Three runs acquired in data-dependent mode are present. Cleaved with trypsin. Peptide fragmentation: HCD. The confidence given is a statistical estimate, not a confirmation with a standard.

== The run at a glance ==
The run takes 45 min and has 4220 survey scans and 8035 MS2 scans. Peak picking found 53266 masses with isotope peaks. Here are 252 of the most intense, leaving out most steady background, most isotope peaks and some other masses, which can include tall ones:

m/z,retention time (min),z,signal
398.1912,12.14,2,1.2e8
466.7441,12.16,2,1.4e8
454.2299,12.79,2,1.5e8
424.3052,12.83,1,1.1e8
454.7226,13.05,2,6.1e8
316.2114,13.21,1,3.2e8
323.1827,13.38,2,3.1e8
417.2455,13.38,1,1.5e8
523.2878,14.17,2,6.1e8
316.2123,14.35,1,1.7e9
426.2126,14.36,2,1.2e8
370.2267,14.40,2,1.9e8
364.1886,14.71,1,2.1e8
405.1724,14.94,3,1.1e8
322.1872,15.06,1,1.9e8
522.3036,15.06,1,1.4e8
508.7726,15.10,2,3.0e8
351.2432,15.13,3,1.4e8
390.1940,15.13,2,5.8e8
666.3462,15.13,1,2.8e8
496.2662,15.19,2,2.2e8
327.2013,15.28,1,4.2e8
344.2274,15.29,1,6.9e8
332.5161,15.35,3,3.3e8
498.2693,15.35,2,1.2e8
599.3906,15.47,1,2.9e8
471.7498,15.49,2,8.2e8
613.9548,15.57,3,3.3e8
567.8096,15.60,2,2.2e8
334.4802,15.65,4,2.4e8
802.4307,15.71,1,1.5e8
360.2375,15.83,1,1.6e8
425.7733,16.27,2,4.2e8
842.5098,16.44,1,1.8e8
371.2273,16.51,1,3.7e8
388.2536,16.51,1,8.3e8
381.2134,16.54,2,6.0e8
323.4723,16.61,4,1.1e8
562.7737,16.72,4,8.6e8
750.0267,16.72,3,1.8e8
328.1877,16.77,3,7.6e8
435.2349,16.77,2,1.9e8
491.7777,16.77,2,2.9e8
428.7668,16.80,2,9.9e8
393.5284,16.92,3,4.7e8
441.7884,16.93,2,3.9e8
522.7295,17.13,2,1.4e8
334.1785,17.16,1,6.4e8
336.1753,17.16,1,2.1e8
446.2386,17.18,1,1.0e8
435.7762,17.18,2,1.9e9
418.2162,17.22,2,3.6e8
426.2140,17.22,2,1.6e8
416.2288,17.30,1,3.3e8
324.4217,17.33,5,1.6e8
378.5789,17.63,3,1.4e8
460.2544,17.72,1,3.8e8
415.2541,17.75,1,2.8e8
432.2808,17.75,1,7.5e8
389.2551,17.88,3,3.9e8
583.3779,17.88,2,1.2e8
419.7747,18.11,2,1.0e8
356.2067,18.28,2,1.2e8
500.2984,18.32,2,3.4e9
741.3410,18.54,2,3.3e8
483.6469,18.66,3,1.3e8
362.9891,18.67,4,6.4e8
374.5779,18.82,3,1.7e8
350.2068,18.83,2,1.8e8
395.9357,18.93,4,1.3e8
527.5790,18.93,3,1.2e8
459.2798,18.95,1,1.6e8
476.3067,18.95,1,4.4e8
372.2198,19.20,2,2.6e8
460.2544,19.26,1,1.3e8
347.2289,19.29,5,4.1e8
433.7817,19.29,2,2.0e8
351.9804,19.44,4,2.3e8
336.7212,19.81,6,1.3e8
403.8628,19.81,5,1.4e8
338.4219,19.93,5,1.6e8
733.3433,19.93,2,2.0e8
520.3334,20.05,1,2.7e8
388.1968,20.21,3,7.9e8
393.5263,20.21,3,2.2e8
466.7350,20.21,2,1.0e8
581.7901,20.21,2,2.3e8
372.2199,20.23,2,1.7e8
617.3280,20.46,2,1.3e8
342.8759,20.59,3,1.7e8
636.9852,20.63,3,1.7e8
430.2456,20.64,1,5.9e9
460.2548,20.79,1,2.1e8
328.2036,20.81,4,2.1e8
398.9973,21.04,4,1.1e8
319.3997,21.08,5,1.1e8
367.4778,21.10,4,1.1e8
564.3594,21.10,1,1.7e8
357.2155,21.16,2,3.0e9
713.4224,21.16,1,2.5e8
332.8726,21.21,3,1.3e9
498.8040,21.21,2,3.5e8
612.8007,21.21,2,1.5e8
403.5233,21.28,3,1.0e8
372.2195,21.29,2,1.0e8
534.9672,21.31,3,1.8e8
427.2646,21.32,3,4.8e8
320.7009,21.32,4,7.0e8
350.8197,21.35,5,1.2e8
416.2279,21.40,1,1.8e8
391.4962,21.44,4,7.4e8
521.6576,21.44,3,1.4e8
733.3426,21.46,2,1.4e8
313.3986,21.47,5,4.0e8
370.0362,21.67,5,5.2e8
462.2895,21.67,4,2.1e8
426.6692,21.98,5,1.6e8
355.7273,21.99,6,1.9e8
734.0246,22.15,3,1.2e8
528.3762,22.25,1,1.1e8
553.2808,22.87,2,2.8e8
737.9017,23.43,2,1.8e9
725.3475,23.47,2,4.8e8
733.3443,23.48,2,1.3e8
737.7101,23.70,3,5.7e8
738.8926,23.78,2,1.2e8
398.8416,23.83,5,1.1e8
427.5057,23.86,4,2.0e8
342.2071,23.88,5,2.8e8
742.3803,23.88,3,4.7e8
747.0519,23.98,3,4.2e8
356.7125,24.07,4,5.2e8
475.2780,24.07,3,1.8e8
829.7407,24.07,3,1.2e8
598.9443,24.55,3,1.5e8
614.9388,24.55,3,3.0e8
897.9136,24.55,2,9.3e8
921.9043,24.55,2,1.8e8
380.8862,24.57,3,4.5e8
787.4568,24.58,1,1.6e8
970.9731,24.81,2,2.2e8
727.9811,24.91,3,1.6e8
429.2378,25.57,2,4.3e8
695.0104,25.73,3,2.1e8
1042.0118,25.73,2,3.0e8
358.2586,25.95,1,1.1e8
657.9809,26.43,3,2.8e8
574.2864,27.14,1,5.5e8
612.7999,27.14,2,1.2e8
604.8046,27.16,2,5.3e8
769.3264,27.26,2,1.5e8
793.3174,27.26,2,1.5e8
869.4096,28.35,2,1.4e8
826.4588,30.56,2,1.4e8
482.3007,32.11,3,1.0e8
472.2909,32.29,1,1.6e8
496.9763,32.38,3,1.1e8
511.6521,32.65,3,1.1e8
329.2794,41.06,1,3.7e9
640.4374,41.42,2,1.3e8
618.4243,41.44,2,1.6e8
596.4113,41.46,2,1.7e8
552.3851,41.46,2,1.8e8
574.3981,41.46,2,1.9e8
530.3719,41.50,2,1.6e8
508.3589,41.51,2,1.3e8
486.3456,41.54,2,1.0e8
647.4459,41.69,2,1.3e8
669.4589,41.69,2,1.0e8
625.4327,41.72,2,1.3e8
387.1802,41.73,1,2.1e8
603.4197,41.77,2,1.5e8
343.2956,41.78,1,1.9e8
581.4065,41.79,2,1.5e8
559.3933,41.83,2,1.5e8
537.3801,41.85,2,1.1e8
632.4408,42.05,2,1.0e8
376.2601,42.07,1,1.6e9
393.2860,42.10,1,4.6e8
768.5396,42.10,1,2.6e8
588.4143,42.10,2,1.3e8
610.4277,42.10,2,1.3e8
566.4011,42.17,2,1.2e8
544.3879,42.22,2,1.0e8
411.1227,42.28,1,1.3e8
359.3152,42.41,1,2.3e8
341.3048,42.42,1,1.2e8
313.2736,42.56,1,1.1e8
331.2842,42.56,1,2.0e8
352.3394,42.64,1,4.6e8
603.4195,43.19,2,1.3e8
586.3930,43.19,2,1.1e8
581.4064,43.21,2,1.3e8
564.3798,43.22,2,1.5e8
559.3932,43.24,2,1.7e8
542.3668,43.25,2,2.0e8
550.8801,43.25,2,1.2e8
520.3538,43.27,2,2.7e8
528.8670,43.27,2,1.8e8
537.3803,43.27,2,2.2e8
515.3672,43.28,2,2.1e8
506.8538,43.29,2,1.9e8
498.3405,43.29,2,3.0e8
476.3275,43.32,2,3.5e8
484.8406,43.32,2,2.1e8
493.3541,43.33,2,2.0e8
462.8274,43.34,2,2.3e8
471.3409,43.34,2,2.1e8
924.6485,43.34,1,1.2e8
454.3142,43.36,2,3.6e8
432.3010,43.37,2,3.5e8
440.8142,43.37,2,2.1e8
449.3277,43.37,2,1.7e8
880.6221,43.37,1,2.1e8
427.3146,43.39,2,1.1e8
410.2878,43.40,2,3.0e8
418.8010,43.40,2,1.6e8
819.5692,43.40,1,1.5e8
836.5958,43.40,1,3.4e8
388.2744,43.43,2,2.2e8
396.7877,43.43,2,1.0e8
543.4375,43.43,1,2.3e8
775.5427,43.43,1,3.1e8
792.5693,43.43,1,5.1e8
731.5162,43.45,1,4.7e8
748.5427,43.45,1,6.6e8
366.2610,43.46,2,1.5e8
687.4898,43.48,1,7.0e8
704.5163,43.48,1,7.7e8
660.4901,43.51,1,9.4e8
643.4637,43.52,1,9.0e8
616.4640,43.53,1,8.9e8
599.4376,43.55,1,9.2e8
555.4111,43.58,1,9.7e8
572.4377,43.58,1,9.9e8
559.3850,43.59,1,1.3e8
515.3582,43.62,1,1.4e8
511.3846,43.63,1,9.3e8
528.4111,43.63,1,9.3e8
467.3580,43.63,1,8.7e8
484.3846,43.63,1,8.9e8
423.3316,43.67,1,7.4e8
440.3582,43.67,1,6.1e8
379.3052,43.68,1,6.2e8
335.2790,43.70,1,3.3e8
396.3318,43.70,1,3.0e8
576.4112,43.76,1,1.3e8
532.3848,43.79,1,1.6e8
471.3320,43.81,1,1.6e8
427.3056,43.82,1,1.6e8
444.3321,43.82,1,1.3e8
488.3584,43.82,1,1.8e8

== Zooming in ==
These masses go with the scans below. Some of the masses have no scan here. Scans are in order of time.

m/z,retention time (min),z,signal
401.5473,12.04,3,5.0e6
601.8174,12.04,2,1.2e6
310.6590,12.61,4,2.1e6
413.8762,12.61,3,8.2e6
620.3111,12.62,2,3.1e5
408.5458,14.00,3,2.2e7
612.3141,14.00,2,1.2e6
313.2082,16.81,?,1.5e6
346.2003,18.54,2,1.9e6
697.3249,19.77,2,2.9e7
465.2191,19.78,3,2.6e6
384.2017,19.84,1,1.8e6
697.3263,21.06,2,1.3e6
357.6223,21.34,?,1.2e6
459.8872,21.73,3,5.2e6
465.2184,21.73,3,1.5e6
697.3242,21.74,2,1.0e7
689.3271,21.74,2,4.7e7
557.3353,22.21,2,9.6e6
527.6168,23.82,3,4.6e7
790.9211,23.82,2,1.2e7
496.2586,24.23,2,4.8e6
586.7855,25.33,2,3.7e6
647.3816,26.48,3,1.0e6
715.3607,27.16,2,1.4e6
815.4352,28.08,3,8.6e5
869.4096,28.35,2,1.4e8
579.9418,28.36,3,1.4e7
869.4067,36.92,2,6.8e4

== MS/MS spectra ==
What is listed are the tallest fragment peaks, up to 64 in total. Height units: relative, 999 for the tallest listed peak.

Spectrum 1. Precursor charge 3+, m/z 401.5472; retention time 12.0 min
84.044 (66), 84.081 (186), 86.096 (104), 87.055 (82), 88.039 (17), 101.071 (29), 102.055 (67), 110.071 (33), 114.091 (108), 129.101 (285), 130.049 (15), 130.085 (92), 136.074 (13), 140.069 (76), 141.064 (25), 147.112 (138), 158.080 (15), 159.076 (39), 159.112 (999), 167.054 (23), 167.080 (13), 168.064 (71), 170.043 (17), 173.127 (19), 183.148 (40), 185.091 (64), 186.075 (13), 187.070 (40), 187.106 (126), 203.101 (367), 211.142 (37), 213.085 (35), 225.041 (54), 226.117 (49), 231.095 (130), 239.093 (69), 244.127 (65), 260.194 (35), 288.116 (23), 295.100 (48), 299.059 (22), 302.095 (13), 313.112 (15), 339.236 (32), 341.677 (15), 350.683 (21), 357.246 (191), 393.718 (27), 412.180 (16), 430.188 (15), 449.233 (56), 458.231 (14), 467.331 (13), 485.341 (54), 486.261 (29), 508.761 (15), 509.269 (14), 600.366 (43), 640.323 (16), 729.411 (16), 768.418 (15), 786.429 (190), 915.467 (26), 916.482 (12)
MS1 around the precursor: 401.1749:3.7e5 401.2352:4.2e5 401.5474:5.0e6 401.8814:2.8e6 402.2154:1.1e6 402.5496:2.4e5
Matched peaks: 147.112 -> y1 +K; 260.194 -> y2 +L; 357.246 -> y3 +P; 485.341 -> y4 +K; 600.366 -> y5 +D; 729.411 -> y6 +E; 786.429 -> y7 +G; 393.718 -> y7²⁺; 915.467 -> y8 +E; 508.761 -> y9²⁺ +T; 187.106 -> b2 +SV; 129.101 -> y1-H2O; 130.085 -> y1-NH3; 339.236 -> y3-H2O; 467.331 -> y4-H2O; 768.418 -> y7-H2O; 449.233 -> y8-H2O²⁺; 159.112 -> a2; 159.076 -> int(EG-CO); 183.148 -> int(PL-CO); 187.070 -> int(EG); 203.101 -> int(TE-CO); 211.142 -> int(PL); 213.085 -> int(TE-H2O); 231.095 -> int(TE); 244.127 -> int(DK); 288.116 -> int(TEG); 302.095 -> int(GED); 430.188 -> int(GEDK); 84.044 -> imm(E-H2O); 84.081 -> imm(K-NH3); 86.096 -> imm(L/I); 88.039 -> imm(D); 102.055 -> imm(E)
Plausible peptides: {"SVTEGEDKPLK": "99%"}

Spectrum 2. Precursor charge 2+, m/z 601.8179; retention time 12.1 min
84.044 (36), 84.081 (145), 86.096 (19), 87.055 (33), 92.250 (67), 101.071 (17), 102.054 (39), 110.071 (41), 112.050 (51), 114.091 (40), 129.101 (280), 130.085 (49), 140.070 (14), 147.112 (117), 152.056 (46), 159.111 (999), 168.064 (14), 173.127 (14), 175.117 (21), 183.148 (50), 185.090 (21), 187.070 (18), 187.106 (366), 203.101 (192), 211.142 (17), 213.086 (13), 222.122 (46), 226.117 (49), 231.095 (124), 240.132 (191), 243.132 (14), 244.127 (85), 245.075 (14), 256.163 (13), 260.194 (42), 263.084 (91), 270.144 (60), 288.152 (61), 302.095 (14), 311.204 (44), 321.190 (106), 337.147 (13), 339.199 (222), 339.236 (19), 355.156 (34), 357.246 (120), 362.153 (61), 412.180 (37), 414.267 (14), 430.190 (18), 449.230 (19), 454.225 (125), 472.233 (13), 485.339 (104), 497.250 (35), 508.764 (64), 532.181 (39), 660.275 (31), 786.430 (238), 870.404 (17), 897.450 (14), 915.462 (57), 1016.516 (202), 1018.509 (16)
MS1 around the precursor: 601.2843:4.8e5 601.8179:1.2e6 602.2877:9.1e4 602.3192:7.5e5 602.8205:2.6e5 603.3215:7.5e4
Same neutral mass as scan 1, in a different charge state and at about the same time. Shared peaks include that scan's b2, y1, y2, y3, y4, y7, y8 and y9²⁺.
Matched peaks: 147.112 -> y1 +K; 260.194 -> y2 +L; 357.246 -> y3 +P; 485.339 -> y4 +K; 786.430 -> y7 +GED; 915.462 -> y8 +E; 1016.516 -> y9 +T; 508.764 -> y9²⁺; 187.106 -> b2 +SV; 288.152 -> b3 +T; 129.101 -> y1-H2O; 130.085 -> y1-NH3; 339.236 -> y3-H2O; 897.450 -> y8-H2O; 449.230 -> y8-H2O²⁺; 270.144 -> b3-H2O; 159.111 -> a2; 183.148 -> int(PL-CO); 187.070 -> int(EG); 203.101 -> int(TE-CO); 211.142 -> int(PL); 213.086 -> int(TE-H2O); 231.095 -> int(TE); 244.127 -> int(DK); 245.075 -> int(ED); 302.095 -> int(GED); 430.190 -> int(GEDK); 84.044 -> imm(E-H2O); 84.081 -> imm(K-NH3); 86.096 -> imm(L/I); 102.054 -> imm(E)
Plausible peptides: {"SVTEGEDKPLK": "99%"}

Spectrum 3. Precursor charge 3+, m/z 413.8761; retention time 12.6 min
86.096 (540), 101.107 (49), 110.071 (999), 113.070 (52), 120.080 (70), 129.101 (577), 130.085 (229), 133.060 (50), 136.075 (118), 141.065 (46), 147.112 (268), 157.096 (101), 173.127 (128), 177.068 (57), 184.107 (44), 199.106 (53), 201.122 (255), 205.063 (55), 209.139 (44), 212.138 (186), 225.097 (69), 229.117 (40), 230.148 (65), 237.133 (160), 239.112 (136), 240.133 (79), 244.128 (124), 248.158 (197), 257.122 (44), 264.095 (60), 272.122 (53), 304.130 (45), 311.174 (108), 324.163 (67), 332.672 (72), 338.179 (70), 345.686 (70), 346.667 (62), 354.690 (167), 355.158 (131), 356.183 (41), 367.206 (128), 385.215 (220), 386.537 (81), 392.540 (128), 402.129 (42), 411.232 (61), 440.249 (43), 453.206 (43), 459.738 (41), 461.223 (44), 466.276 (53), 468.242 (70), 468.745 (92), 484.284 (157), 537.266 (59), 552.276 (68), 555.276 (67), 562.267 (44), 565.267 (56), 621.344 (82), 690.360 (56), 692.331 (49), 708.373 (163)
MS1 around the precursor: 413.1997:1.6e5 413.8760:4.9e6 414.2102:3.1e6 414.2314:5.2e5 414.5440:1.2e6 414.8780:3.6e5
Matched peaks: 147.112 -> y1 +K; 248.158 -> y2 +T; 385.215 -> y3 +H; 484.284 -> y4 +V; 621.344 -> y5 +H; 311.174 -> y5²⁺; 708.373 -> y6 +S; 354.690 -> y6²⁺; 411.232 -> y7²⁺ +I; 468.745 -> y8²⁺ +D; 205.063 -> b2 +M(+15.99)G; 304.130 -> b3 +V; 129.101 -> y1-H2O; 130.085 -> y1-NH3; 230.148 -> y2-H2O; 367.206 -> y3-H2O; 184.107 -> y3-H2O²⁺; 466.276 -> y4-H2O; 690.360 -> y6-H2O; 345.686 -> y6-H2O²⁺; 459.738 -> y8-H2O²⁺; 141.065 -> b2-CH4SO; 240.133 -> b3-CH4SO; 355.158 -> b4-CH4SO; 468.242 -> b5-CH4SO; 555.276 -> b6-CH4SO; 692.331 -> b7-CH4SO; 177.068 -> a2; 392.540 -> parent-CH4SO³⁺; 157.096 -> int(GV); 173.127 -> int(IS-CO); 201.122 -> int(IS); 209.139 -> int(HV-CO); 225.097 -> int(SH); 229.117 -> int(DI); 237.133 -> int(HV); 239.112 -> int(HT); 272.122 -> int(GVD); 324.163 -> int(SHV); 338.179 -> int(ISH); 453.206 -> int(DISH); 461.223 -> int(SHVH); 86.096 -> imm(L/I); 101.107 -> imm(K); 110.071 -> imm(H)
Plausible peptides: {"M(+15.99)GVDISHVHTK": "99%"}

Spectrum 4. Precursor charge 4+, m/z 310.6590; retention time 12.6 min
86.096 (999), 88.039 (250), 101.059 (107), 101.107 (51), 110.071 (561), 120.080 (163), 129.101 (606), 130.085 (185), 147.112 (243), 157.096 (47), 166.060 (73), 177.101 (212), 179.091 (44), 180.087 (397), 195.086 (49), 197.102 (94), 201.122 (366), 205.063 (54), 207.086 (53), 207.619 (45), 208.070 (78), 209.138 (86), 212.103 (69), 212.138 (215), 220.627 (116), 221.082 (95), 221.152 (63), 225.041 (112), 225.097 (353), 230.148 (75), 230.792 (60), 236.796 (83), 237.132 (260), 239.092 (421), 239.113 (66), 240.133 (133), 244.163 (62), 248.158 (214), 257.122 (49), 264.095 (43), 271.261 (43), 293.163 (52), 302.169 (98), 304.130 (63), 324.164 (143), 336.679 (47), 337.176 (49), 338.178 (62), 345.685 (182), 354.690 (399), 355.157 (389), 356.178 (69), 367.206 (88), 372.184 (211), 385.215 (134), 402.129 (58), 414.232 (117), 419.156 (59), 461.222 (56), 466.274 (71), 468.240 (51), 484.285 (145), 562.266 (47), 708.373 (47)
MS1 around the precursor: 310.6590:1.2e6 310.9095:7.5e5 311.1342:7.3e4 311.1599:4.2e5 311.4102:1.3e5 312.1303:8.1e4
The same neutral mass as scan 3, in a different charge state and at about the same time. The peaks in common include that scan's b2, b3, y1, y2, y3, y4, y6 and y6²⁺.
Matched peaks: 147.112 -> y1 +K; 248.158 -> y2 +T; 385.215 -> y3 +H; 484.285 -> y4 +V; 708.373 -> y6 +SH; 354.690 -> y6²⁺; 236.796 -> y6³⁺; 205.063 -> b2 +M(+15.99)G; 304.130 -> b3 +V; 419.156 -> b4 +D; 129.101 -> y1-H2O; 130.085 -> y1-NH3; 230.148 -> y2-H2O; 367.206 -> y3-H2O; 466.274 -> y4-H2O; 302.169 -> y5-H2O²⁺; 345.685 -> y6-H2O²⁺; 240.133 -> b3-CH4SO; 355.157 -> b4-CH4SO; 468.240 -> b5-CH4SO; 324.164 -> int(SHV); 338.178 -> int(ISH); 461.222 -> int(SHVH); 86.096 -> imm(L/I); 88.039 -> imm(D); 101.107 -> imm(K); 110.071 -> imm(H)
Plausible peptides: {"M(+15.99)GVDISHVHTK": "99%"}

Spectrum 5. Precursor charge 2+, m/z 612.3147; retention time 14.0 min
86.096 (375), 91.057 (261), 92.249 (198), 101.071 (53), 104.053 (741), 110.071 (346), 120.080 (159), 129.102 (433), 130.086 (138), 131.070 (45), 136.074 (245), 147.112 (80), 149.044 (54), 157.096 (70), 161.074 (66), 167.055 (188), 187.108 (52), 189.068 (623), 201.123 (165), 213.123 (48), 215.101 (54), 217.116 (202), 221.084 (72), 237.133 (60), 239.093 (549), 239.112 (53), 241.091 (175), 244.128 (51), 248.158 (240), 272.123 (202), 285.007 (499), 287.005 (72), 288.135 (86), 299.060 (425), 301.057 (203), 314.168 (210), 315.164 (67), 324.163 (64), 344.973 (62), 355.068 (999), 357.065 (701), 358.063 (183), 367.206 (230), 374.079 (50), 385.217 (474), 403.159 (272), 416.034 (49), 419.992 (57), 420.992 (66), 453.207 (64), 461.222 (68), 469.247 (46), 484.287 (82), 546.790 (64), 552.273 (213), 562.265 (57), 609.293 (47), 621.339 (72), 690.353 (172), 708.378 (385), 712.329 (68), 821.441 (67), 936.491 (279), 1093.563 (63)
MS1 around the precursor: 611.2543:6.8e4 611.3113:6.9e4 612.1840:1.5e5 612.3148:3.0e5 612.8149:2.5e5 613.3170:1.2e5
Relative to scan 3, this peptide measures about 15.99 Da lighter. Recurring here: scan 3's y1, y2, y3, y4, y5 and y6. Moved by the same mass: that scan's b2 to 189.068, b3 to 288.135.
Matched peaks: 147.112 -> y1 +K; 248.158 -> y2 +T; 385.217 -> y3 +H; 484.287 -> y4 +V; 621.339 -> y5 +H; 708.378 -> y6 +S; 936.491 -> y8 +DI; 546.790 -> y10²⁺ +GV; 189.068 -> b2 +MG; 288.135 -> b3 +V; 403.159 -> b4 +D; 129.102 -> y1-H2O; 130.086 -> y1-NH3; 367.206 -> y3-H2O; 690.353 -> y6-H2O; 161.074 -> a2; 272.123 -> int(GVD); 324.163 -> int(SHV); 453.207 -> int(DISH); 461.222 -> int(SHVH); 86.096 -> imm(L/I); 104.053 -> imm(M); 110.071 -> imm(H)
Plausible peptides: {"MGVDISHVHTK": "99%"}

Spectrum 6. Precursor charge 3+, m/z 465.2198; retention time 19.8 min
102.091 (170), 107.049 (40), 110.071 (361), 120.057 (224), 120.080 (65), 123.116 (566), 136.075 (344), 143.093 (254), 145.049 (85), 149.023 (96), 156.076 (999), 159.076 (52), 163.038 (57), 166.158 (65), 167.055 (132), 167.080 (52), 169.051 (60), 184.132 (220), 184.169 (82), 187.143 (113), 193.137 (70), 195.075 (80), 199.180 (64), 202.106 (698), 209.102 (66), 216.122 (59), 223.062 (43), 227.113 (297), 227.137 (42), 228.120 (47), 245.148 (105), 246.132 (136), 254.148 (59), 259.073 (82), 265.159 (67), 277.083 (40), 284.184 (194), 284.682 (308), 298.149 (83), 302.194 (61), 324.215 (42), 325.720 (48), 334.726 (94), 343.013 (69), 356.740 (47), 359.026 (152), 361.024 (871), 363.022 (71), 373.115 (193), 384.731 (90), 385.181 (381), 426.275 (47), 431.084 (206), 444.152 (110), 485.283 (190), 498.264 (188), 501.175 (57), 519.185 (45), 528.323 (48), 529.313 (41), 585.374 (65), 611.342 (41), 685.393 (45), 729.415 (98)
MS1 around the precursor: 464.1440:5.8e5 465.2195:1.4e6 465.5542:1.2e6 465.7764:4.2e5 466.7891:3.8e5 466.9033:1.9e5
Matched peaks: 156.076 -> y1 +H; 227.113 -> y2 +A; 298.149 -> y3 +A; 385.181 -> y4 +S; 498.264 -> y5 +I; 611.342 -> y6 +L; 277.083 -> b2 +EM(+15.99); 519.185 -> b5 +NAG; 209.102 -> y2-H2O; 259.073 -> b2-H2O; 373.115 -> b3-H2O; 444.152 -> b4-H2O; 501.175 -> b5-H2O; 110.071 -> imm(H); 136.075 -> imm(Y)
Plausible peptides: {"EM(+15.99)NAGYTLISAAH": "99%"}

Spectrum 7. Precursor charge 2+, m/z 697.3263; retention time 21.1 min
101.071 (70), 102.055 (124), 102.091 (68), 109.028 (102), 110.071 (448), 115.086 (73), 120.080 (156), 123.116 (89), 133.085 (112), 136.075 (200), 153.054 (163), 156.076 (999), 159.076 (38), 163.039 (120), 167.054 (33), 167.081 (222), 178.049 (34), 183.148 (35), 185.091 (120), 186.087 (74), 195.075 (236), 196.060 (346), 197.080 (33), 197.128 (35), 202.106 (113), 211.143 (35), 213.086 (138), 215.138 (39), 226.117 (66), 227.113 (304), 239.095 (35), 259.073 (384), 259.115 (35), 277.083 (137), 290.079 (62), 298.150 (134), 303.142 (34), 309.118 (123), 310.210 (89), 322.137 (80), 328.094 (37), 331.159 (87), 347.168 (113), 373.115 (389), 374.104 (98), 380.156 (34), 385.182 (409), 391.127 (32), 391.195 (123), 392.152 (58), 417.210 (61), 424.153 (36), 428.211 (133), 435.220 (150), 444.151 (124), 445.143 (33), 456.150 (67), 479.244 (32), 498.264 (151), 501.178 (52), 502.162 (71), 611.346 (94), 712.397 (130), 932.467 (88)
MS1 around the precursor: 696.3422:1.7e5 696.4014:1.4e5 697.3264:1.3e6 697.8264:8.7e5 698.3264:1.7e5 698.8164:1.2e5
Same neutral mass as scan 6, at another charge. Shared peaks include scan 6's b2, y1, y2, y3, y4, y5 and y6.
Matched peaks: 156.076 -> y1 +H; 227.113 -> y2 +A; 298.150 -> y3 +A; 385.182 -> y4 +S; 498.264 -> y5 +I; 611.346 -> y6 +L; 712.397 -> y7 +T; 277.083 -> b2 +EM(+15.99); 391.127 -> b3 +N; 213.086 -> b2-CH4SO; 259.073 -> b2-H2O; 373.115 -> b3-H2O; 374.104 -> b3-NH3; 444.151 -> b4-H2O; 445.143 -> b4-NH3; 501.178 -> b5-H2O; 502.162 -> b5-NH3; 102.055 -> a1; 159.076 -> int(SA); 186.087 -> int(NA); 197.128 -> int(TL-H2O); 215.138 -> int(TL); 322.137 -> int(GYT); 435.220 -> int(GYTL); 110.071 -> imm(H); 136.075 -> imm(Y)
Plausible peptides: {"EM(+15.99)NAGYTLISAAH": "99%"}

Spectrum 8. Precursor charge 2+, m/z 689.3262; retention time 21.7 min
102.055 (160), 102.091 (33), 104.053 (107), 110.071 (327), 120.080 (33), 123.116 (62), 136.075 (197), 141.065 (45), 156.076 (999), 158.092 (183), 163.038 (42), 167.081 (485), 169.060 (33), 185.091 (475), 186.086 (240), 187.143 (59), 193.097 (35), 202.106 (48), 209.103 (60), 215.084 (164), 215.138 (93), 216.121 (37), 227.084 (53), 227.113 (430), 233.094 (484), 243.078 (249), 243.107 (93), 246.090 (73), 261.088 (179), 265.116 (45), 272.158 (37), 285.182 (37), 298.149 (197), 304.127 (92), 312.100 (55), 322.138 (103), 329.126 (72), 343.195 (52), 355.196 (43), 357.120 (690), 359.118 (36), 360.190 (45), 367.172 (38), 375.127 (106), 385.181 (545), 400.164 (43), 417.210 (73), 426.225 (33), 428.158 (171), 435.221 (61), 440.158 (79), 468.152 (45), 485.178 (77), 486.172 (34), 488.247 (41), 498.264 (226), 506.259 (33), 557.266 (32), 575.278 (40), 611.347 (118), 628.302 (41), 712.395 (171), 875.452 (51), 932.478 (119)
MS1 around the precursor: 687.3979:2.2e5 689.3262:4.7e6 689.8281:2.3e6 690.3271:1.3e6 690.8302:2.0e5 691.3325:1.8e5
Relative to scan 6, the neutral mass is about 16.00 Da lighter. Recurring here: scan 6's y1, y2, y3, y4, y5 and y6. Shifted by that mass: that scan's b2 to 261.088.
Matched peaks: 156.076 -> y1 +H; 227.113 -> y2 +A; 298.149 -> y3 +A; 385.181 -> y4 +S; 498.264 -> y5 +I; 611.347 -> y6 +L; 712.395 -> y7 +T; 875.452 -> y8 +Y; 932.478 -> y9 +G; 261.088 -> b2 +EM; 375.127 -> b3 +N; 209.103 -> y2-H2O; 367.172 -> y4-H2O; 243.078 -> b2-H2O; 357.120 -> b3-H2O; 428.158 -> b4-H2O; 485.178 -> b5-H2O; 102.055 -> a1; 233.094 -> a2; 158.092 -> int(NA-CO); 186.086 -> int(NA); 187.143 -> int(TL-CO); 215.138 -> int(TL); 243.107 -> int(NAG); 246.090 -> int(MN); 265.116 -> int(YT); 272.158 -> int(ISA); 304.127 -> int(GYT-H2O); 322.138 -> int(GYT); 343.195 -> int(ISAA); 435.221 -> int(GYTL); 104.053 -> imm(M); 110.071 -> imm(H); 136.075 -> imm(Y)
Plausible peptides: {"EMNAGYTLISAAH": "99%"}

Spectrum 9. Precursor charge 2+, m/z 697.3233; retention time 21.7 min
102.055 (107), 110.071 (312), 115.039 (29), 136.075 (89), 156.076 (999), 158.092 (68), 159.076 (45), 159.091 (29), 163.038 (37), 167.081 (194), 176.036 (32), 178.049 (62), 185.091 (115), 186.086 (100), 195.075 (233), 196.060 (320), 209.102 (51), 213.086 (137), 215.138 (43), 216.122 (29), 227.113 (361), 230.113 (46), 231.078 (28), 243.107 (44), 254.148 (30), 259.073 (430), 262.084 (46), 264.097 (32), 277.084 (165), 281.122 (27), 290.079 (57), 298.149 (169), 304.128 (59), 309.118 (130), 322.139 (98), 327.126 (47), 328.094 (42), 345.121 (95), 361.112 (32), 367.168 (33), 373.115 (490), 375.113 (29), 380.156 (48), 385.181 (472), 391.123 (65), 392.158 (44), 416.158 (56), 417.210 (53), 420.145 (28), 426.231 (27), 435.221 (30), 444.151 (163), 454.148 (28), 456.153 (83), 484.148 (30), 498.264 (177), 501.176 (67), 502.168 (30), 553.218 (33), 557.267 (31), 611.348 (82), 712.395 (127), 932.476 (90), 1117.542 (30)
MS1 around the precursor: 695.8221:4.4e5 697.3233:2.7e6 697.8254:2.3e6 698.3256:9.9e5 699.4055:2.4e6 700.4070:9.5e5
Same neutral mass as scan 6, at another charge, but 2 min later. Shared peaks include that scan's b2, y1, y2, y3, y4, y5 and y6.
Matched peaks: 156.076 -> y1 +H; 227.113 -> y2 +A; 298.149 -> y3 +A; 385.181 -> y4 +S; 498.264 -> y5 +I; 611.348 -> y6 +L; 712.395 -> y7 +T; 932.476 -> y9 +GY; 277.084 -> b2 +EM(+15.99); 391.123 -> b3 +N; 209.102 -> y2-H2O; 367.168 -> y4-H2O; 213.086 -> b2-CH4SO; 259.073 -> b2-H2O; 327.126 -> b3-CH4SO; 373.115 -> b3-H2O; 444.151 -> b4-H2O; 501.176 -> b5-H2O; 102.055 -> a1; 158.092 -> int(NA-CO); 159.076 -> int(SA); 186.086 -> int(NA); 215.138 -> int(TL); 230.113 -> int(SAA); 243.107 -> int(NAG); 262.084 -> int(M(+15.99)N); 304.128 -> int(GYT-H2O); 322.139 -> int(GYT); 435.221 -> int(GYTL); 110.071 -> imm(H); 136.075 -> imm(Y)
Plausible peptides: {"EM(+15.99)NAGYTLISAAH": "99%"}

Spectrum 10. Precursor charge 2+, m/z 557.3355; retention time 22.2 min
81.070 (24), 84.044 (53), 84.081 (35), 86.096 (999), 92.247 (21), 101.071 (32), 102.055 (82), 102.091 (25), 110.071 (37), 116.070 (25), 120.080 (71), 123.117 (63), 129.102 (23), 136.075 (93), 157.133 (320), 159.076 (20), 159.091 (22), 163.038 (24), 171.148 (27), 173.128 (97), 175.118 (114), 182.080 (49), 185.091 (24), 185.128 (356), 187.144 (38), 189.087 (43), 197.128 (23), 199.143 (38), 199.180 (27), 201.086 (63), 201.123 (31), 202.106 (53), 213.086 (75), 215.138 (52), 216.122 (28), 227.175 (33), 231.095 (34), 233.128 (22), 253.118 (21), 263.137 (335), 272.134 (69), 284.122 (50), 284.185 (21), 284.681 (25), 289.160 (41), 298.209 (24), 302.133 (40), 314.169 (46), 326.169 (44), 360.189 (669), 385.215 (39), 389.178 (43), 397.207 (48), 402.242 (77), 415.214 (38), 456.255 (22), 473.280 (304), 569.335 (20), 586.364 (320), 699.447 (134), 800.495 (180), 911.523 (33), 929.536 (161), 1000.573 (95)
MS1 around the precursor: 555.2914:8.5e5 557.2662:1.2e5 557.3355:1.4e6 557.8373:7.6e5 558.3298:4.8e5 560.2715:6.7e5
Matched peaks: 175.118 -> y1 +R; 289.160 -> y2 +N; 402.242 -> y3 +L; 473.280 -> y4 +A; 586.364 -> y5 +I; 699.447 -> y6 +L; 800.495 -> y7 +T; 929.536 -> y8 +E; 1000.573 -> y9 +A; 185.128 -> b2 +LA; 314.169 -> b3 +E; 415.214 -> b4 +T; 272.134 -> y2-NH3; 385.215 -> y3-NH3; 456.255 -> y4-NH3; 569.335 -> y5-NH3; 911.523 -> y8-H2O; 397.207 -> b4-H2O; 157.133 -> a2; 187.144 -> int(TL-CO); 197.128 -> int(TL-H2O); 199.180 -> int(LI-CO); 201.086 -> int(AE); 213.086 -> int(ET-H2O); 215.138 -> int(TL); 227.175 -> int(LI); 231.095 -> int(ET); 284.122 -> int(AET-H2O); 298.209 -> int(LIA); 302.133 -> int(AET); 84.044 -> imm(E-H2O); 86.096 -> imm(L/I); 102.055 -> imm(E)
Plausible peptides: {"LAETLIALNR": "99%"}

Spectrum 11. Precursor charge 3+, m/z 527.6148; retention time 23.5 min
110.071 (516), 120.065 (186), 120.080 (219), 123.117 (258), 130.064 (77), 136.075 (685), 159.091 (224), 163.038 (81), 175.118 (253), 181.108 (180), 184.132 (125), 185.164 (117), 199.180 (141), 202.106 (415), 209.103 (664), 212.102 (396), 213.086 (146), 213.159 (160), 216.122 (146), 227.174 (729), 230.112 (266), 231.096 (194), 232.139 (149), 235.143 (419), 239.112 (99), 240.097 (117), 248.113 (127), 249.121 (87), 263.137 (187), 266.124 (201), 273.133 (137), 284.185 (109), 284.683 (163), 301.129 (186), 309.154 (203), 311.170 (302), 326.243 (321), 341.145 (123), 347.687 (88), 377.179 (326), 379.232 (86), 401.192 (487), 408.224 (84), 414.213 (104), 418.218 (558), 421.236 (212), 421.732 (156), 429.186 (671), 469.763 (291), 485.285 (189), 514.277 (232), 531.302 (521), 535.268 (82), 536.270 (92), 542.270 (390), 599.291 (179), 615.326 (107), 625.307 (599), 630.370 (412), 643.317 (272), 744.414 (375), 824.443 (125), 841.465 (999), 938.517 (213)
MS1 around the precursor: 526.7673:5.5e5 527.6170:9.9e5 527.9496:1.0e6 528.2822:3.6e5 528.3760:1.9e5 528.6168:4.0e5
Matched peaks: 175.118 -> y1 +R; 232.139 -> y2 +G; 418.218 -> y3 +W; 531.302 -> y4 +I; 630.370 -> y5 +V; 744.414 -> y6 +N; 841.465 -> y7 +P; 421.236 -> y7²⁺; 938.517 -> y8 +P; 469.763 -> y8²⁺; 209.103 -> b2 +HA; 266.124 -> b3 +G; 429.186 -> b4 +Y; 542.270 -> b5 +L; 643.317 -> b6 +T; 401.192 -> y3-NH3; 514.277 -> y4-NH3; 824.443 -> y7-NH3; 248.113 -> b3-H2O; 625.307 -> b6-H2O; 181.108 -> a2; 615.326 -> a6; 185.164 -> int(VI-CO); 212.102 -> int(PN); 213.159 -> int(VI); 309.154 -> int(PPN); 311.170 -> int(PNV); 408.224 -> int(PPNV); 110.071 -> imm(H); 136.075 -> imm(Y); 159.091 -> imm(W)
Plausible peptides: {"HAGYLTPPNVIWGR": "99%"}

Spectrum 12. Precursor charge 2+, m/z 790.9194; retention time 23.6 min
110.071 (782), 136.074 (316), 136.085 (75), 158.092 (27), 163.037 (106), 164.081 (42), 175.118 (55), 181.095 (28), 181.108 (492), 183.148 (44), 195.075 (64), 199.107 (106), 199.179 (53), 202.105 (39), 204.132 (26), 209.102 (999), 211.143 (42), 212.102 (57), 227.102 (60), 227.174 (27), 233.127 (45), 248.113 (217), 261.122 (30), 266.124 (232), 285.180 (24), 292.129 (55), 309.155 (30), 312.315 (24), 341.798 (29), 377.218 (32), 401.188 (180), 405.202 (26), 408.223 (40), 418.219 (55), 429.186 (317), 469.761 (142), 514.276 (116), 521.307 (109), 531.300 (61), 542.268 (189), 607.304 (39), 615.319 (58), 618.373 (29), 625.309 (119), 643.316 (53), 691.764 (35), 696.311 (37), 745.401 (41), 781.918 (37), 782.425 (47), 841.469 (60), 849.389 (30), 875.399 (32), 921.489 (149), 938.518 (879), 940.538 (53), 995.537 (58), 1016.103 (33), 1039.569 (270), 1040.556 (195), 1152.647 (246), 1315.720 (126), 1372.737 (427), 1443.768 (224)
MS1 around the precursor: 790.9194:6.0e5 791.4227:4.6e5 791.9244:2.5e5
Same neutral mass as scan 11, in a different charge state and at about the same time. The peaks in common include that scan's b5, b6, y1, y3, y4, y7, y8 and y8²⁺.
Matched peaks: 175.118 -> y1 +R; 418.219 -> y3 +WG; 531.300 -> y4 +I; 841.469 -> y7 +PNV; 938.518 -> y8 +P; 469.761 -> y8²⁺; 1039.569 -> y9 +T; 1152.647 -> y10 +L; 1315.720 -> y11 +Y; 1372.737 -> y12 +G; 1443.768 -> y13 +A; 209.102 -> b2 +HA; 266.124 -> b3 +G; 429.186 -> b4 +Y; 542.268 -> b5 +L; 643.316 -> b6 +T; 158.092 -> y1-NH3; 401.188 -> y3-NH3; 514.276 -> y4-NH3; 921.489 -> y8-NH3; 248.113 -> b3-H2O; 625.309 -> b6-H2O; 181.108 -> a2; 615.319 -> a6; 781.918 -> parent-H2O²⁺; 181.095 -> int(TP-H2O); 199.107 -> int(TP); 212.102 -> int(PN); 292.129 -> int(AGY); 309.155 -> int(PPN); 408.223 -> int(PPNV); 521.307 -> int(PPNVI); 110.071 -> imm(H); 136.074 -> imm(Y); 782.425 -> parent-H2O²⁺ isotope
Plausible peptides: {"HAGYLTPPNVIWGR": "99%"}

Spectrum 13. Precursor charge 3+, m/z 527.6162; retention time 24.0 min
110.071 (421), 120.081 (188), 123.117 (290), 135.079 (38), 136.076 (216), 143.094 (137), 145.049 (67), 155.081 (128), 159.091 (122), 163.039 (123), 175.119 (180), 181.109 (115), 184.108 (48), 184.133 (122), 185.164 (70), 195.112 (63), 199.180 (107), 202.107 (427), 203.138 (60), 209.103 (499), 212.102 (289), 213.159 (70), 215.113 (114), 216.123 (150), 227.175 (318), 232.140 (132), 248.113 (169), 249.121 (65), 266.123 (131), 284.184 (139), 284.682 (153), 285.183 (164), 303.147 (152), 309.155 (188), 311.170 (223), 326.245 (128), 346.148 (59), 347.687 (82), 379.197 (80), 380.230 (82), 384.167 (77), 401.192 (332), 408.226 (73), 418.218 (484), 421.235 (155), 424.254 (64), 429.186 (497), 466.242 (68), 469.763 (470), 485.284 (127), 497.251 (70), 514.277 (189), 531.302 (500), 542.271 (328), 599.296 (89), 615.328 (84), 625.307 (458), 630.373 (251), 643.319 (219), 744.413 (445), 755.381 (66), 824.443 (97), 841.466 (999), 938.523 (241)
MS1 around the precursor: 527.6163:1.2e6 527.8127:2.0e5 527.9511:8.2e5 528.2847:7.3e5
Same neutral mass as scan 12, at another charge and at about the same time. Recurring here: scan 12's b5, b6, y1, y3, y4, y7, y8 and y8²⁺.
Matched peaks: 175.119 -> y1 +R; 232.140 -> y2 +G; 418.218 -> y3 +W; 531.302 -> y4 +I; 630.373 -> y5 +V; 744.413 -> y6 +N; 841.466 -> y7 +P; 421.235 -> y7²⁺; 938.523 -> y8 +P; 469.763 -> y8²⁺; 209.103 -> b2 +HA; 266.123 -> b3 +G; 429.186 -> b4 +Y; 542.271 -> b5 +L; 643.319 -> b6 +T; 215.113 -> y2-NH3; 401.192 -> y3-NH3; 514.277 -> y4-NH3; 824.443 -> y7-NH3; 248.113 -> b3-H2O; 625.307 -> b6-H2O; 181.109 -> a2; 615.328 -> a6; 184.108 -> int(PN-CO); 185.164 -> int(VI-CO); 195.112 -> int(PP); 212.102 -> int(PN); 213.159 -> int(VI); 309.155 -> int(PPN); 311.170 -> int(PNV); 408.226 -> int(PPNV); 424.254 -> int(PNVI); 110.071 -> imm(H); 136.076 -> imm(Y); 159.091 -> imm(W)
Plausible peptides: {"HAGYLTPPNVIWGR": "99%"}

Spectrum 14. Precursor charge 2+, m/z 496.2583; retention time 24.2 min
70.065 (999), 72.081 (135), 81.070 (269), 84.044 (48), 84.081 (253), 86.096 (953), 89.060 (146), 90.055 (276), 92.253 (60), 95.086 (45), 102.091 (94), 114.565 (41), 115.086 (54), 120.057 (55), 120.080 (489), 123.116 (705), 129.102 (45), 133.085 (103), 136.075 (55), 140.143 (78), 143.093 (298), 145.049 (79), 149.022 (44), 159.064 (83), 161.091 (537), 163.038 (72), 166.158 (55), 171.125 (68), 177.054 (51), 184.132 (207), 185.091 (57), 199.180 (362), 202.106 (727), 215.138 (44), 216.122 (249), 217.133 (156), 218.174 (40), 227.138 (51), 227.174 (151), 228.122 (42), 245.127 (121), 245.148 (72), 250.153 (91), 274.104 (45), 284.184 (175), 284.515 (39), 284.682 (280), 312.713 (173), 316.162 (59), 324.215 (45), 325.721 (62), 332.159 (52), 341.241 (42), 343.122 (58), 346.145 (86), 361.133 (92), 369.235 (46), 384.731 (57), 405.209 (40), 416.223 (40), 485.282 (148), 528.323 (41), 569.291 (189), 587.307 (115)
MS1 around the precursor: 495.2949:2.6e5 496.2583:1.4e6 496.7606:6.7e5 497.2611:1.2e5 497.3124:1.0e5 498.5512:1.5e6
Matched peaks: 90.055 -> y1 +A; 161.091 -> y2 +A; 405.209 -> y4 +PF; 227.174 -> b2 +LL; 587.307 -> b6; 569.291 -> b6-H2O; 199.180 -> a2; 274.104 -> int(TGD); 316.162 -> int(PFA); 332.159 -> int(SPF); 361.133 -> int(TGDS); 70.065 -> imm(P); 86.096 -> imm(L/I); 120.080 -> imm(F)
Plausible peptides: {"LLTGDSPFAA": "50%"}

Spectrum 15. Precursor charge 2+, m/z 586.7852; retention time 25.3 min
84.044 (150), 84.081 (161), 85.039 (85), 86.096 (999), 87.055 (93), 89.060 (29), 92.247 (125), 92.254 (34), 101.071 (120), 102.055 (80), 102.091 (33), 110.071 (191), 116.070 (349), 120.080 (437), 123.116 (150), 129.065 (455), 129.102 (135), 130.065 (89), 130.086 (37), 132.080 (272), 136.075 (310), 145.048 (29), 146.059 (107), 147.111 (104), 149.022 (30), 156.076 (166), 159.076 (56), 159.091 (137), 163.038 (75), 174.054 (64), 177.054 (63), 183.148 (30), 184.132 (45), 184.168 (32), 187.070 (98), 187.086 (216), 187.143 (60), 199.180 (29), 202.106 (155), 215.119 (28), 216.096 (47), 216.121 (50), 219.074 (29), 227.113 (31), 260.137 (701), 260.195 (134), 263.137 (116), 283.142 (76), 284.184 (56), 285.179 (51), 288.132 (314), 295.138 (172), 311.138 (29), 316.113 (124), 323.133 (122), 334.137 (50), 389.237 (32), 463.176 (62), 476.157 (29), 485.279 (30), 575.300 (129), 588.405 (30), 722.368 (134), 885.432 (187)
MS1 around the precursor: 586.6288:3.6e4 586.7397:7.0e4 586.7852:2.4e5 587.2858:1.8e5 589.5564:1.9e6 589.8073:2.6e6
Matched peaks: 147.111 -> y1 +K; 260.195 -> y2 +L; 389.237 -> y3 +E; 575.300 -> y5 +GE; 722.368 -> y6 +F; 885.432 -> y7 +Y; 288.132 -> b2 +TW; 129.102 -> y1-H2O; 130.086 -> y1-NH3; 260.137 -> a2; 159.076 -> int(GE-CO); 187.070 -> int(GE); 283.142 -> int(YF-CO); 311.138 -> int(YF); 316.113 -> int(GEE); 334.137 -> int(FGE); 463.176 -> int(FGEE); 84.044 -> imm(E-H2O); 84.081 -> imm(K-NH3); 86.096 -> imm(L/I); 102.055 -> imm(E); 120.080 -> imm(F); 136.075 -> imm(Y); 159.091 -> imm(W)
Plausible peptides: {"TWYFGEELK": "99%"}

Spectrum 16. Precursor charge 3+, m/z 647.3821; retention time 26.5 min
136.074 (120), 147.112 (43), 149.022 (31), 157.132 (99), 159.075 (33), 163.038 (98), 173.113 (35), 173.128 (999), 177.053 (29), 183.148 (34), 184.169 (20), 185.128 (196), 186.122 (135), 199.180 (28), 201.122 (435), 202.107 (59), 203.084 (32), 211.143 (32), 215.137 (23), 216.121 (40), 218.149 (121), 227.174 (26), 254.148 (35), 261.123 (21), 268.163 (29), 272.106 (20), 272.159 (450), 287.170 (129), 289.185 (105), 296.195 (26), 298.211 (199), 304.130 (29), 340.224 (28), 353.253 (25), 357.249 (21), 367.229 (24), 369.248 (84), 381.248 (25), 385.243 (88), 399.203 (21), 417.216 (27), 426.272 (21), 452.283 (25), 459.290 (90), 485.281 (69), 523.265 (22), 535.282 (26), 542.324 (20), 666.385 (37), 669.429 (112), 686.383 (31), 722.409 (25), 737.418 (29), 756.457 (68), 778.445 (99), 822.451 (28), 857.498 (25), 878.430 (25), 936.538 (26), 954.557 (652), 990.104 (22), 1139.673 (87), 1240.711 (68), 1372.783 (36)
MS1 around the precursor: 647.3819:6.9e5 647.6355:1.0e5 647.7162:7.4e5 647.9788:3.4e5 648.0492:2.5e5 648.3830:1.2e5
Matched peaks: 147.112 -> y1 +K; 218.149 -> y2 +A; 289.185 -> y3 +A; 459.290 -> y5 +GL; 669.429 -> y7 +PL; 756.457 -> y8 +S; 857.498 -> y9 +T; 954.557 -> y10 +P; 1139.673 -> y12 +GK; 1240.711 -> y13 +T; 686.383 -> y14²⁺ +M; 778.445 -> y16²⁺ +LA; 201.122 -> b2 +SI; 272.159 -> b3 +A; 385.243 -> b4 +L; 936.538 -> y10-H2O; 254.148 -> b3-H2O; 367.229 -> b4-H2O; 173.128 -> a2; 357.249 -> a4; 157.132 -> int(IA-CO); 159.075 -> int(TG); 183.148 -> int(PL-CO); 185.128 -> int(IA); 186.122 -> int(GK); 199.180 -> int(LL-CO); 203.084 -> int(AM); 211.143 -> int(PL); 227.174 -> int(LL); 268.163 -> int(PLG); 287.170 -> int(TGK); 298.211 -> int(IAL); 304.130 -> int(AMT); 369.248 -> int(ALLA); 381.248 -> int(PLGL); 417.216 -> int(LAMT); 452.283 -> int(PLGLA)
Plausible peptides: {"SIALLAMTGKPTSPLGLAAK": "99%"}

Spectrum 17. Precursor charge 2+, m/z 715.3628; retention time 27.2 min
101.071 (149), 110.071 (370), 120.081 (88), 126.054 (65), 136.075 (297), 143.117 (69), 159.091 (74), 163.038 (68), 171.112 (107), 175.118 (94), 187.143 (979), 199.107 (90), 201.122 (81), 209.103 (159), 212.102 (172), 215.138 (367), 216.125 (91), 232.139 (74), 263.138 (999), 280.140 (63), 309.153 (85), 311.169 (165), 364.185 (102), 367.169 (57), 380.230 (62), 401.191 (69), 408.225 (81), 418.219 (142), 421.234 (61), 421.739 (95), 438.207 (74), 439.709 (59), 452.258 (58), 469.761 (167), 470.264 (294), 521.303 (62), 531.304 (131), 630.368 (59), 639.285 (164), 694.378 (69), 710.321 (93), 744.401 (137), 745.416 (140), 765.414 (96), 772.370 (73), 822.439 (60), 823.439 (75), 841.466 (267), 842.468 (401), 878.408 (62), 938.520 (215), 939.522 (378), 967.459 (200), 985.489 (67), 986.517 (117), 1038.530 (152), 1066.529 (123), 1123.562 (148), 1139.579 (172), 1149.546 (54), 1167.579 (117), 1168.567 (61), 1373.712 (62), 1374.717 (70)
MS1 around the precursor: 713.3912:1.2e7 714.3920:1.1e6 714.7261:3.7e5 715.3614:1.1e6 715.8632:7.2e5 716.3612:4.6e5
Matched peaks: 263.138 -> y2 +PF; 364.185 -> y3 +T; 639.285 -> b5; 710.321 -> b6 +A; 967.459 -> b9 +VSA; 1066.529 -> b10 +V; 1167.579 -> b11 +T; 878.408 -> b8-H2O; 439.709 -> b8-H2O²⁺; 1038.530 -> a10; 1139.579 -> a11; 120.081 -> imm(F); 136.075 -> imm(Y)
Plausible peptides: {"RYGFDAVSAVTPF": "70%"}

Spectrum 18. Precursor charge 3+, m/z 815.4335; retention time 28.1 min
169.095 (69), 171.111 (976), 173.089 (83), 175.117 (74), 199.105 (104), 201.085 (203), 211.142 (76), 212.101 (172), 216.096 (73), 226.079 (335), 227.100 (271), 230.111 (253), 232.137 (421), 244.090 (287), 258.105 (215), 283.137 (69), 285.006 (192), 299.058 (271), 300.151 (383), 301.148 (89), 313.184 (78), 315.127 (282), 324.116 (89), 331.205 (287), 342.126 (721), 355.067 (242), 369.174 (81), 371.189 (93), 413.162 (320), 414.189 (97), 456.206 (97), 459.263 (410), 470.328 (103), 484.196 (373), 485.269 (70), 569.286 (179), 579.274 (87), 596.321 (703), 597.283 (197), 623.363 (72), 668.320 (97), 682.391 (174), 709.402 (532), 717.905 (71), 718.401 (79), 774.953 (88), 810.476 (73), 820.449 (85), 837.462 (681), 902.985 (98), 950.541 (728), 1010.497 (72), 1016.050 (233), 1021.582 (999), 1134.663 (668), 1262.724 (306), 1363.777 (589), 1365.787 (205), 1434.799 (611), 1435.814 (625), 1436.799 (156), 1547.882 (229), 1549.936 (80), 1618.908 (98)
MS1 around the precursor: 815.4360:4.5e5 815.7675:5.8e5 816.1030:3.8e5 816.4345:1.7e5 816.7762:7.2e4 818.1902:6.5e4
Matched peaks: 175.117 -> y1 +R; 232.137 -> y2 +G; 331.205 -> y3 +V; 459.263 -> y4 +Q; 596.321 -> y5 +H; 709.402 -> y6 +L; 837.462 -> y7 +Q; 950.541 -> y8 +L; 1021.582 -> y9 +A; 1134.663 -> y10 +L; 1262.724 -> y11 +Q; 1363.777 -> y12 +T; 682.391 -> y12²⁺; 1434.799 -> y13 +A; 717.905 -> y13²⁺; 1547.882 -> y14 +L; 1618.908 -> y15 +A; 902.985 -> y17²⁺ +DA; 1016.050 -> y19²⁺ +PE; 171.111 -> b2 +VA; 300.151 -> b3 +E; 414.189 -> b4 +N; 820.449 -> y7-NH3; 623.363 -> y11-NH3²⁺; 173.089 -> int(AT); 199.105 -> int(PE-CO); 201.085 -> int(AE); 212.101 -> int(NP); 216.096 -> int(EN-CO); 226.079 -> int(EN-H2O); 227.100 -> int(PE); 230.111 -> int(TQ); 244.090 -> int(EN); 258.105 -> int(DAA); 283.137 -> int(ATQ-H2O); 301.148 -> int(ATQ); 313.184 -> int(QLA); 315.127 -> int(AEN); 324.116 -> int(PED-H2O); 342.126 -> int(PED); 371.189 -> int(DAAL); 413.162 -> int(PEDA); 484.196 -> int(PEDAA); 597.283 -> int(PEDAAL); 718.401 -> y13²⁺ isotope; 1435.814 -> y13 isotope
Plausible peptides: {"VAENPEDAALATQLALQLHQVGR": "99%"}

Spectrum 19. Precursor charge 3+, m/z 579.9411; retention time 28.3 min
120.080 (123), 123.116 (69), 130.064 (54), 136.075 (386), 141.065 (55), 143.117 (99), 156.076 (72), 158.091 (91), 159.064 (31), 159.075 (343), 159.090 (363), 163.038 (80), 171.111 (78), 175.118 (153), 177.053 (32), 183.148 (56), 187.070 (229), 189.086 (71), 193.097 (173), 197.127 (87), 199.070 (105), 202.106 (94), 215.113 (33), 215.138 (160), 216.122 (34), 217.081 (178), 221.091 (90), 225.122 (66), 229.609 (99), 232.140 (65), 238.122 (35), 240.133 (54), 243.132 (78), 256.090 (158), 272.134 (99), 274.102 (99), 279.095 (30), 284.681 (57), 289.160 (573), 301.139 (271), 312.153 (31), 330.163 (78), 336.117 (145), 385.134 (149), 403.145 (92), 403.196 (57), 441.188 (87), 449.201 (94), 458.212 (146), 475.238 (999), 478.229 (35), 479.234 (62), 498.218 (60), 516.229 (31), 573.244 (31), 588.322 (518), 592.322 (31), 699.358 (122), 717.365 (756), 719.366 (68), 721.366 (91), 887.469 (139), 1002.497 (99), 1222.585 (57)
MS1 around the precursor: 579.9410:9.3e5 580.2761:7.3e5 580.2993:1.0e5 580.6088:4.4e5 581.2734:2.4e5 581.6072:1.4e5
Matched peaks: 175.118 -> y1 +R; 232.140 -> y2 +G; 289.160 -> y3 +G; 475.238 -> y4 +W; 238.122 -> y4²⁺; 588.322 -> y5 +I; 717.365 -> y6 +E; 887.469 -> y8 +GI; 1002.497 -> y9 +D; 1222.585 -> y11 +GY; 187.070 -> b2 +DA; 274.102 -> b3 +S; 403.145 -> b4 +E; 516.229 -> b5 +L; 573.244 -> b6 +G; 158.091 -> y1-NH3; 215.113 -> y2-NH3; 272.134 -> y3-NH3; 458.212 -> y4-NH3; 229.609 -> y4-NH3²⁺; 699.358 -> y6-H2O; 256.090 -> b3-H2O; 385.134 -> b4-H2O; 498.218 -> b5-H2O; 159.075 -> a2; 143.117 -> int(LG-CO); 171.111 -> int(LG); 189.086 -> int(SE-CO); 193.097 -> int(GY-CO); 199.070 -> int(SE-H2O); 215.138 -> int(EL-CO); 217.081 -> int(SE); 221.091 -> int(GY); 225.122 -> int(EL-H2O); 243.132 -> int(EL); 279.095 -> int(YD); 312.153 -> int(SEL-H2O); 330.163 -> int(SEL); 336.117 -> int(GYD); 449.201 -> int(LGYD); 136.075 -> imm(Y); 159.090 -> imm(W)
Plausible peptides: {"DASELGYDGIEIWGGR": "99%"}

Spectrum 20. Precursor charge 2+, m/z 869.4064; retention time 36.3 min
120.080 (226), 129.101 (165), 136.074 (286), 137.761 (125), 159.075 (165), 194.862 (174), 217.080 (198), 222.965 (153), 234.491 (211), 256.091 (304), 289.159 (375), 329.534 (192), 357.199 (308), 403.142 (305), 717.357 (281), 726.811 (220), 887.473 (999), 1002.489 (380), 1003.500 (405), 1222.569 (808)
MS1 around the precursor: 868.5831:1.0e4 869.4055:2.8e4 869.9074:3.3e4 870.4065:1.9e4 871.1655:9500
Same neutral mass as scan 19, in a different charge state, but 8 min later. Recurring here: that scan's b4, y3, y6, y8, y9 and y11.
Matched peaks: 289.159 -> y3 +GGR; 717.357 -> y6 +EIW; 887.473 -> y8 +GI; 1002.489 -> y9 +D; 1222.569 -> y11 +GY; 403.142 -> b4; 256.091 -> b3-H2O; 159.075 -> a2; 217.080 -> int(SE); 136.074 -> imm(Y); 1003.500 -> y9 isotope
Plausible peptides: {"DASELGYDGIEIWGGR": "90%"}

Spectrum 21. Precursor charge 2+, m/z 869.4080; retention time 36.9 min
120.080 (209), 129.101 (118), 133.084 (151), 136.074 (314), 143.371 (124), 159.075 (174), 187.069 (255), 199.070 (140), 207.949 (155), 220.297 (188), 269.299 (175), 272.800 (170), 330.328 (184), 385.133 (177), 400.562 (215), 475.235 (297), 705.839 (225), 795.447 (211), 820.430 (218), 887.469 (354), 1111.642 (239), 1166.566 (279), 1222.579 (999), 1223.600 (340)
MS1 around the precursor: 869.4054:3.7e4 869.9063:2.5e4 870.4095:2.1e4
The same neutral mass as scan 19, at another charge, but 9 min later. Recurring here: that scan's b2, y4, y8 and y11.
Matched peaks: 475.235 -> y4; 887.469 -> y8; 1222.579 -> y11 +GYD; 187.069 -> b2 +DA; 385.133 -> b4-H2O; 159.075 -> a2; 136.074 -> imm(Y)
Plausible peptides: {"DASELGYDGIEIWGGR": "90%"}

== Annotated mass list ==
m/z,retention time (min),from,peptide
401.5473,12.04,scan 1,SVTEGEDKPLK
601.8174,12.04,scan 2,SVTEGEDKPLK
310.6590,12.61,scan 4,M(+15.99)GVDISHVHTK
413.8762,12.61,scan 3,M(+15.99)GVDISHVHTK
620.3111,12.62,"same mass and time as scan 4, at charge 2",M(+15.99)GVDISHVHTK
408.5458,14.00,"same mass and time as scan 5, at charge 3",MGVDISHVHTK
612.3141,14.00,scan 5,MGVDISHVHTK
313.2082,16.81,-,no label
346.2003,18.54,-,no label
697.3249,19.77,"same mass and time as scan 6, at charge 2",EM(+15.99)NAGYTLISAAH
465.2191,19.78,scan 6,EM(+15.99)NAGYTLISAAH
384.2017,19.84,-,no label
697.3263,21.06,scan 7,EM(+15.99)NAGYTLISAAH
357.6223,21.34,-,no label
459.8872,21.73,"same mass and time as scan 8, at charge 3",EMNAGYTLISAAH
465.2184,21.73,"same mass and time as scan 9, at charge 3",EM(+15.99)NAGYTLISAAH
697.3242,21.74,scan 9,EM(+15.99)NAGYTLISAAH
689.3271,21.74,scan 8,EMNAGYTLISAAH
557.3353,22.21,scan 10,LAETLIALNR
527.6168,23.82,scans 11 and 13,HAGYLTPPNVIWGR
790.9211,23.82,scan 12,HAGYLTPPNVIWGR
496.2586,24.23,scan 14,LLTGDSPFAA (uncertain)
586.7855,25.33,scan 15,TWYFGEELK
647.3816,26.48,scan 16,SIALLAMTGKPTSPLGLAAK
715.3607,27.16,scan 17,RYGFDAVSAVTPF (uncertain)
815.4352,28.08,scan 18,VAENPEDAALATQLALQLHQVGR
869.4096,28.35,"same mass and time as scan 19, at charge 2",DASELGYDGIEIWGGR
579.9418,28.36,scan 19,DASELGYDGIEIWGGR
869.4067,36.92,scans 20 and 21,DASELGYDGIEIWGGR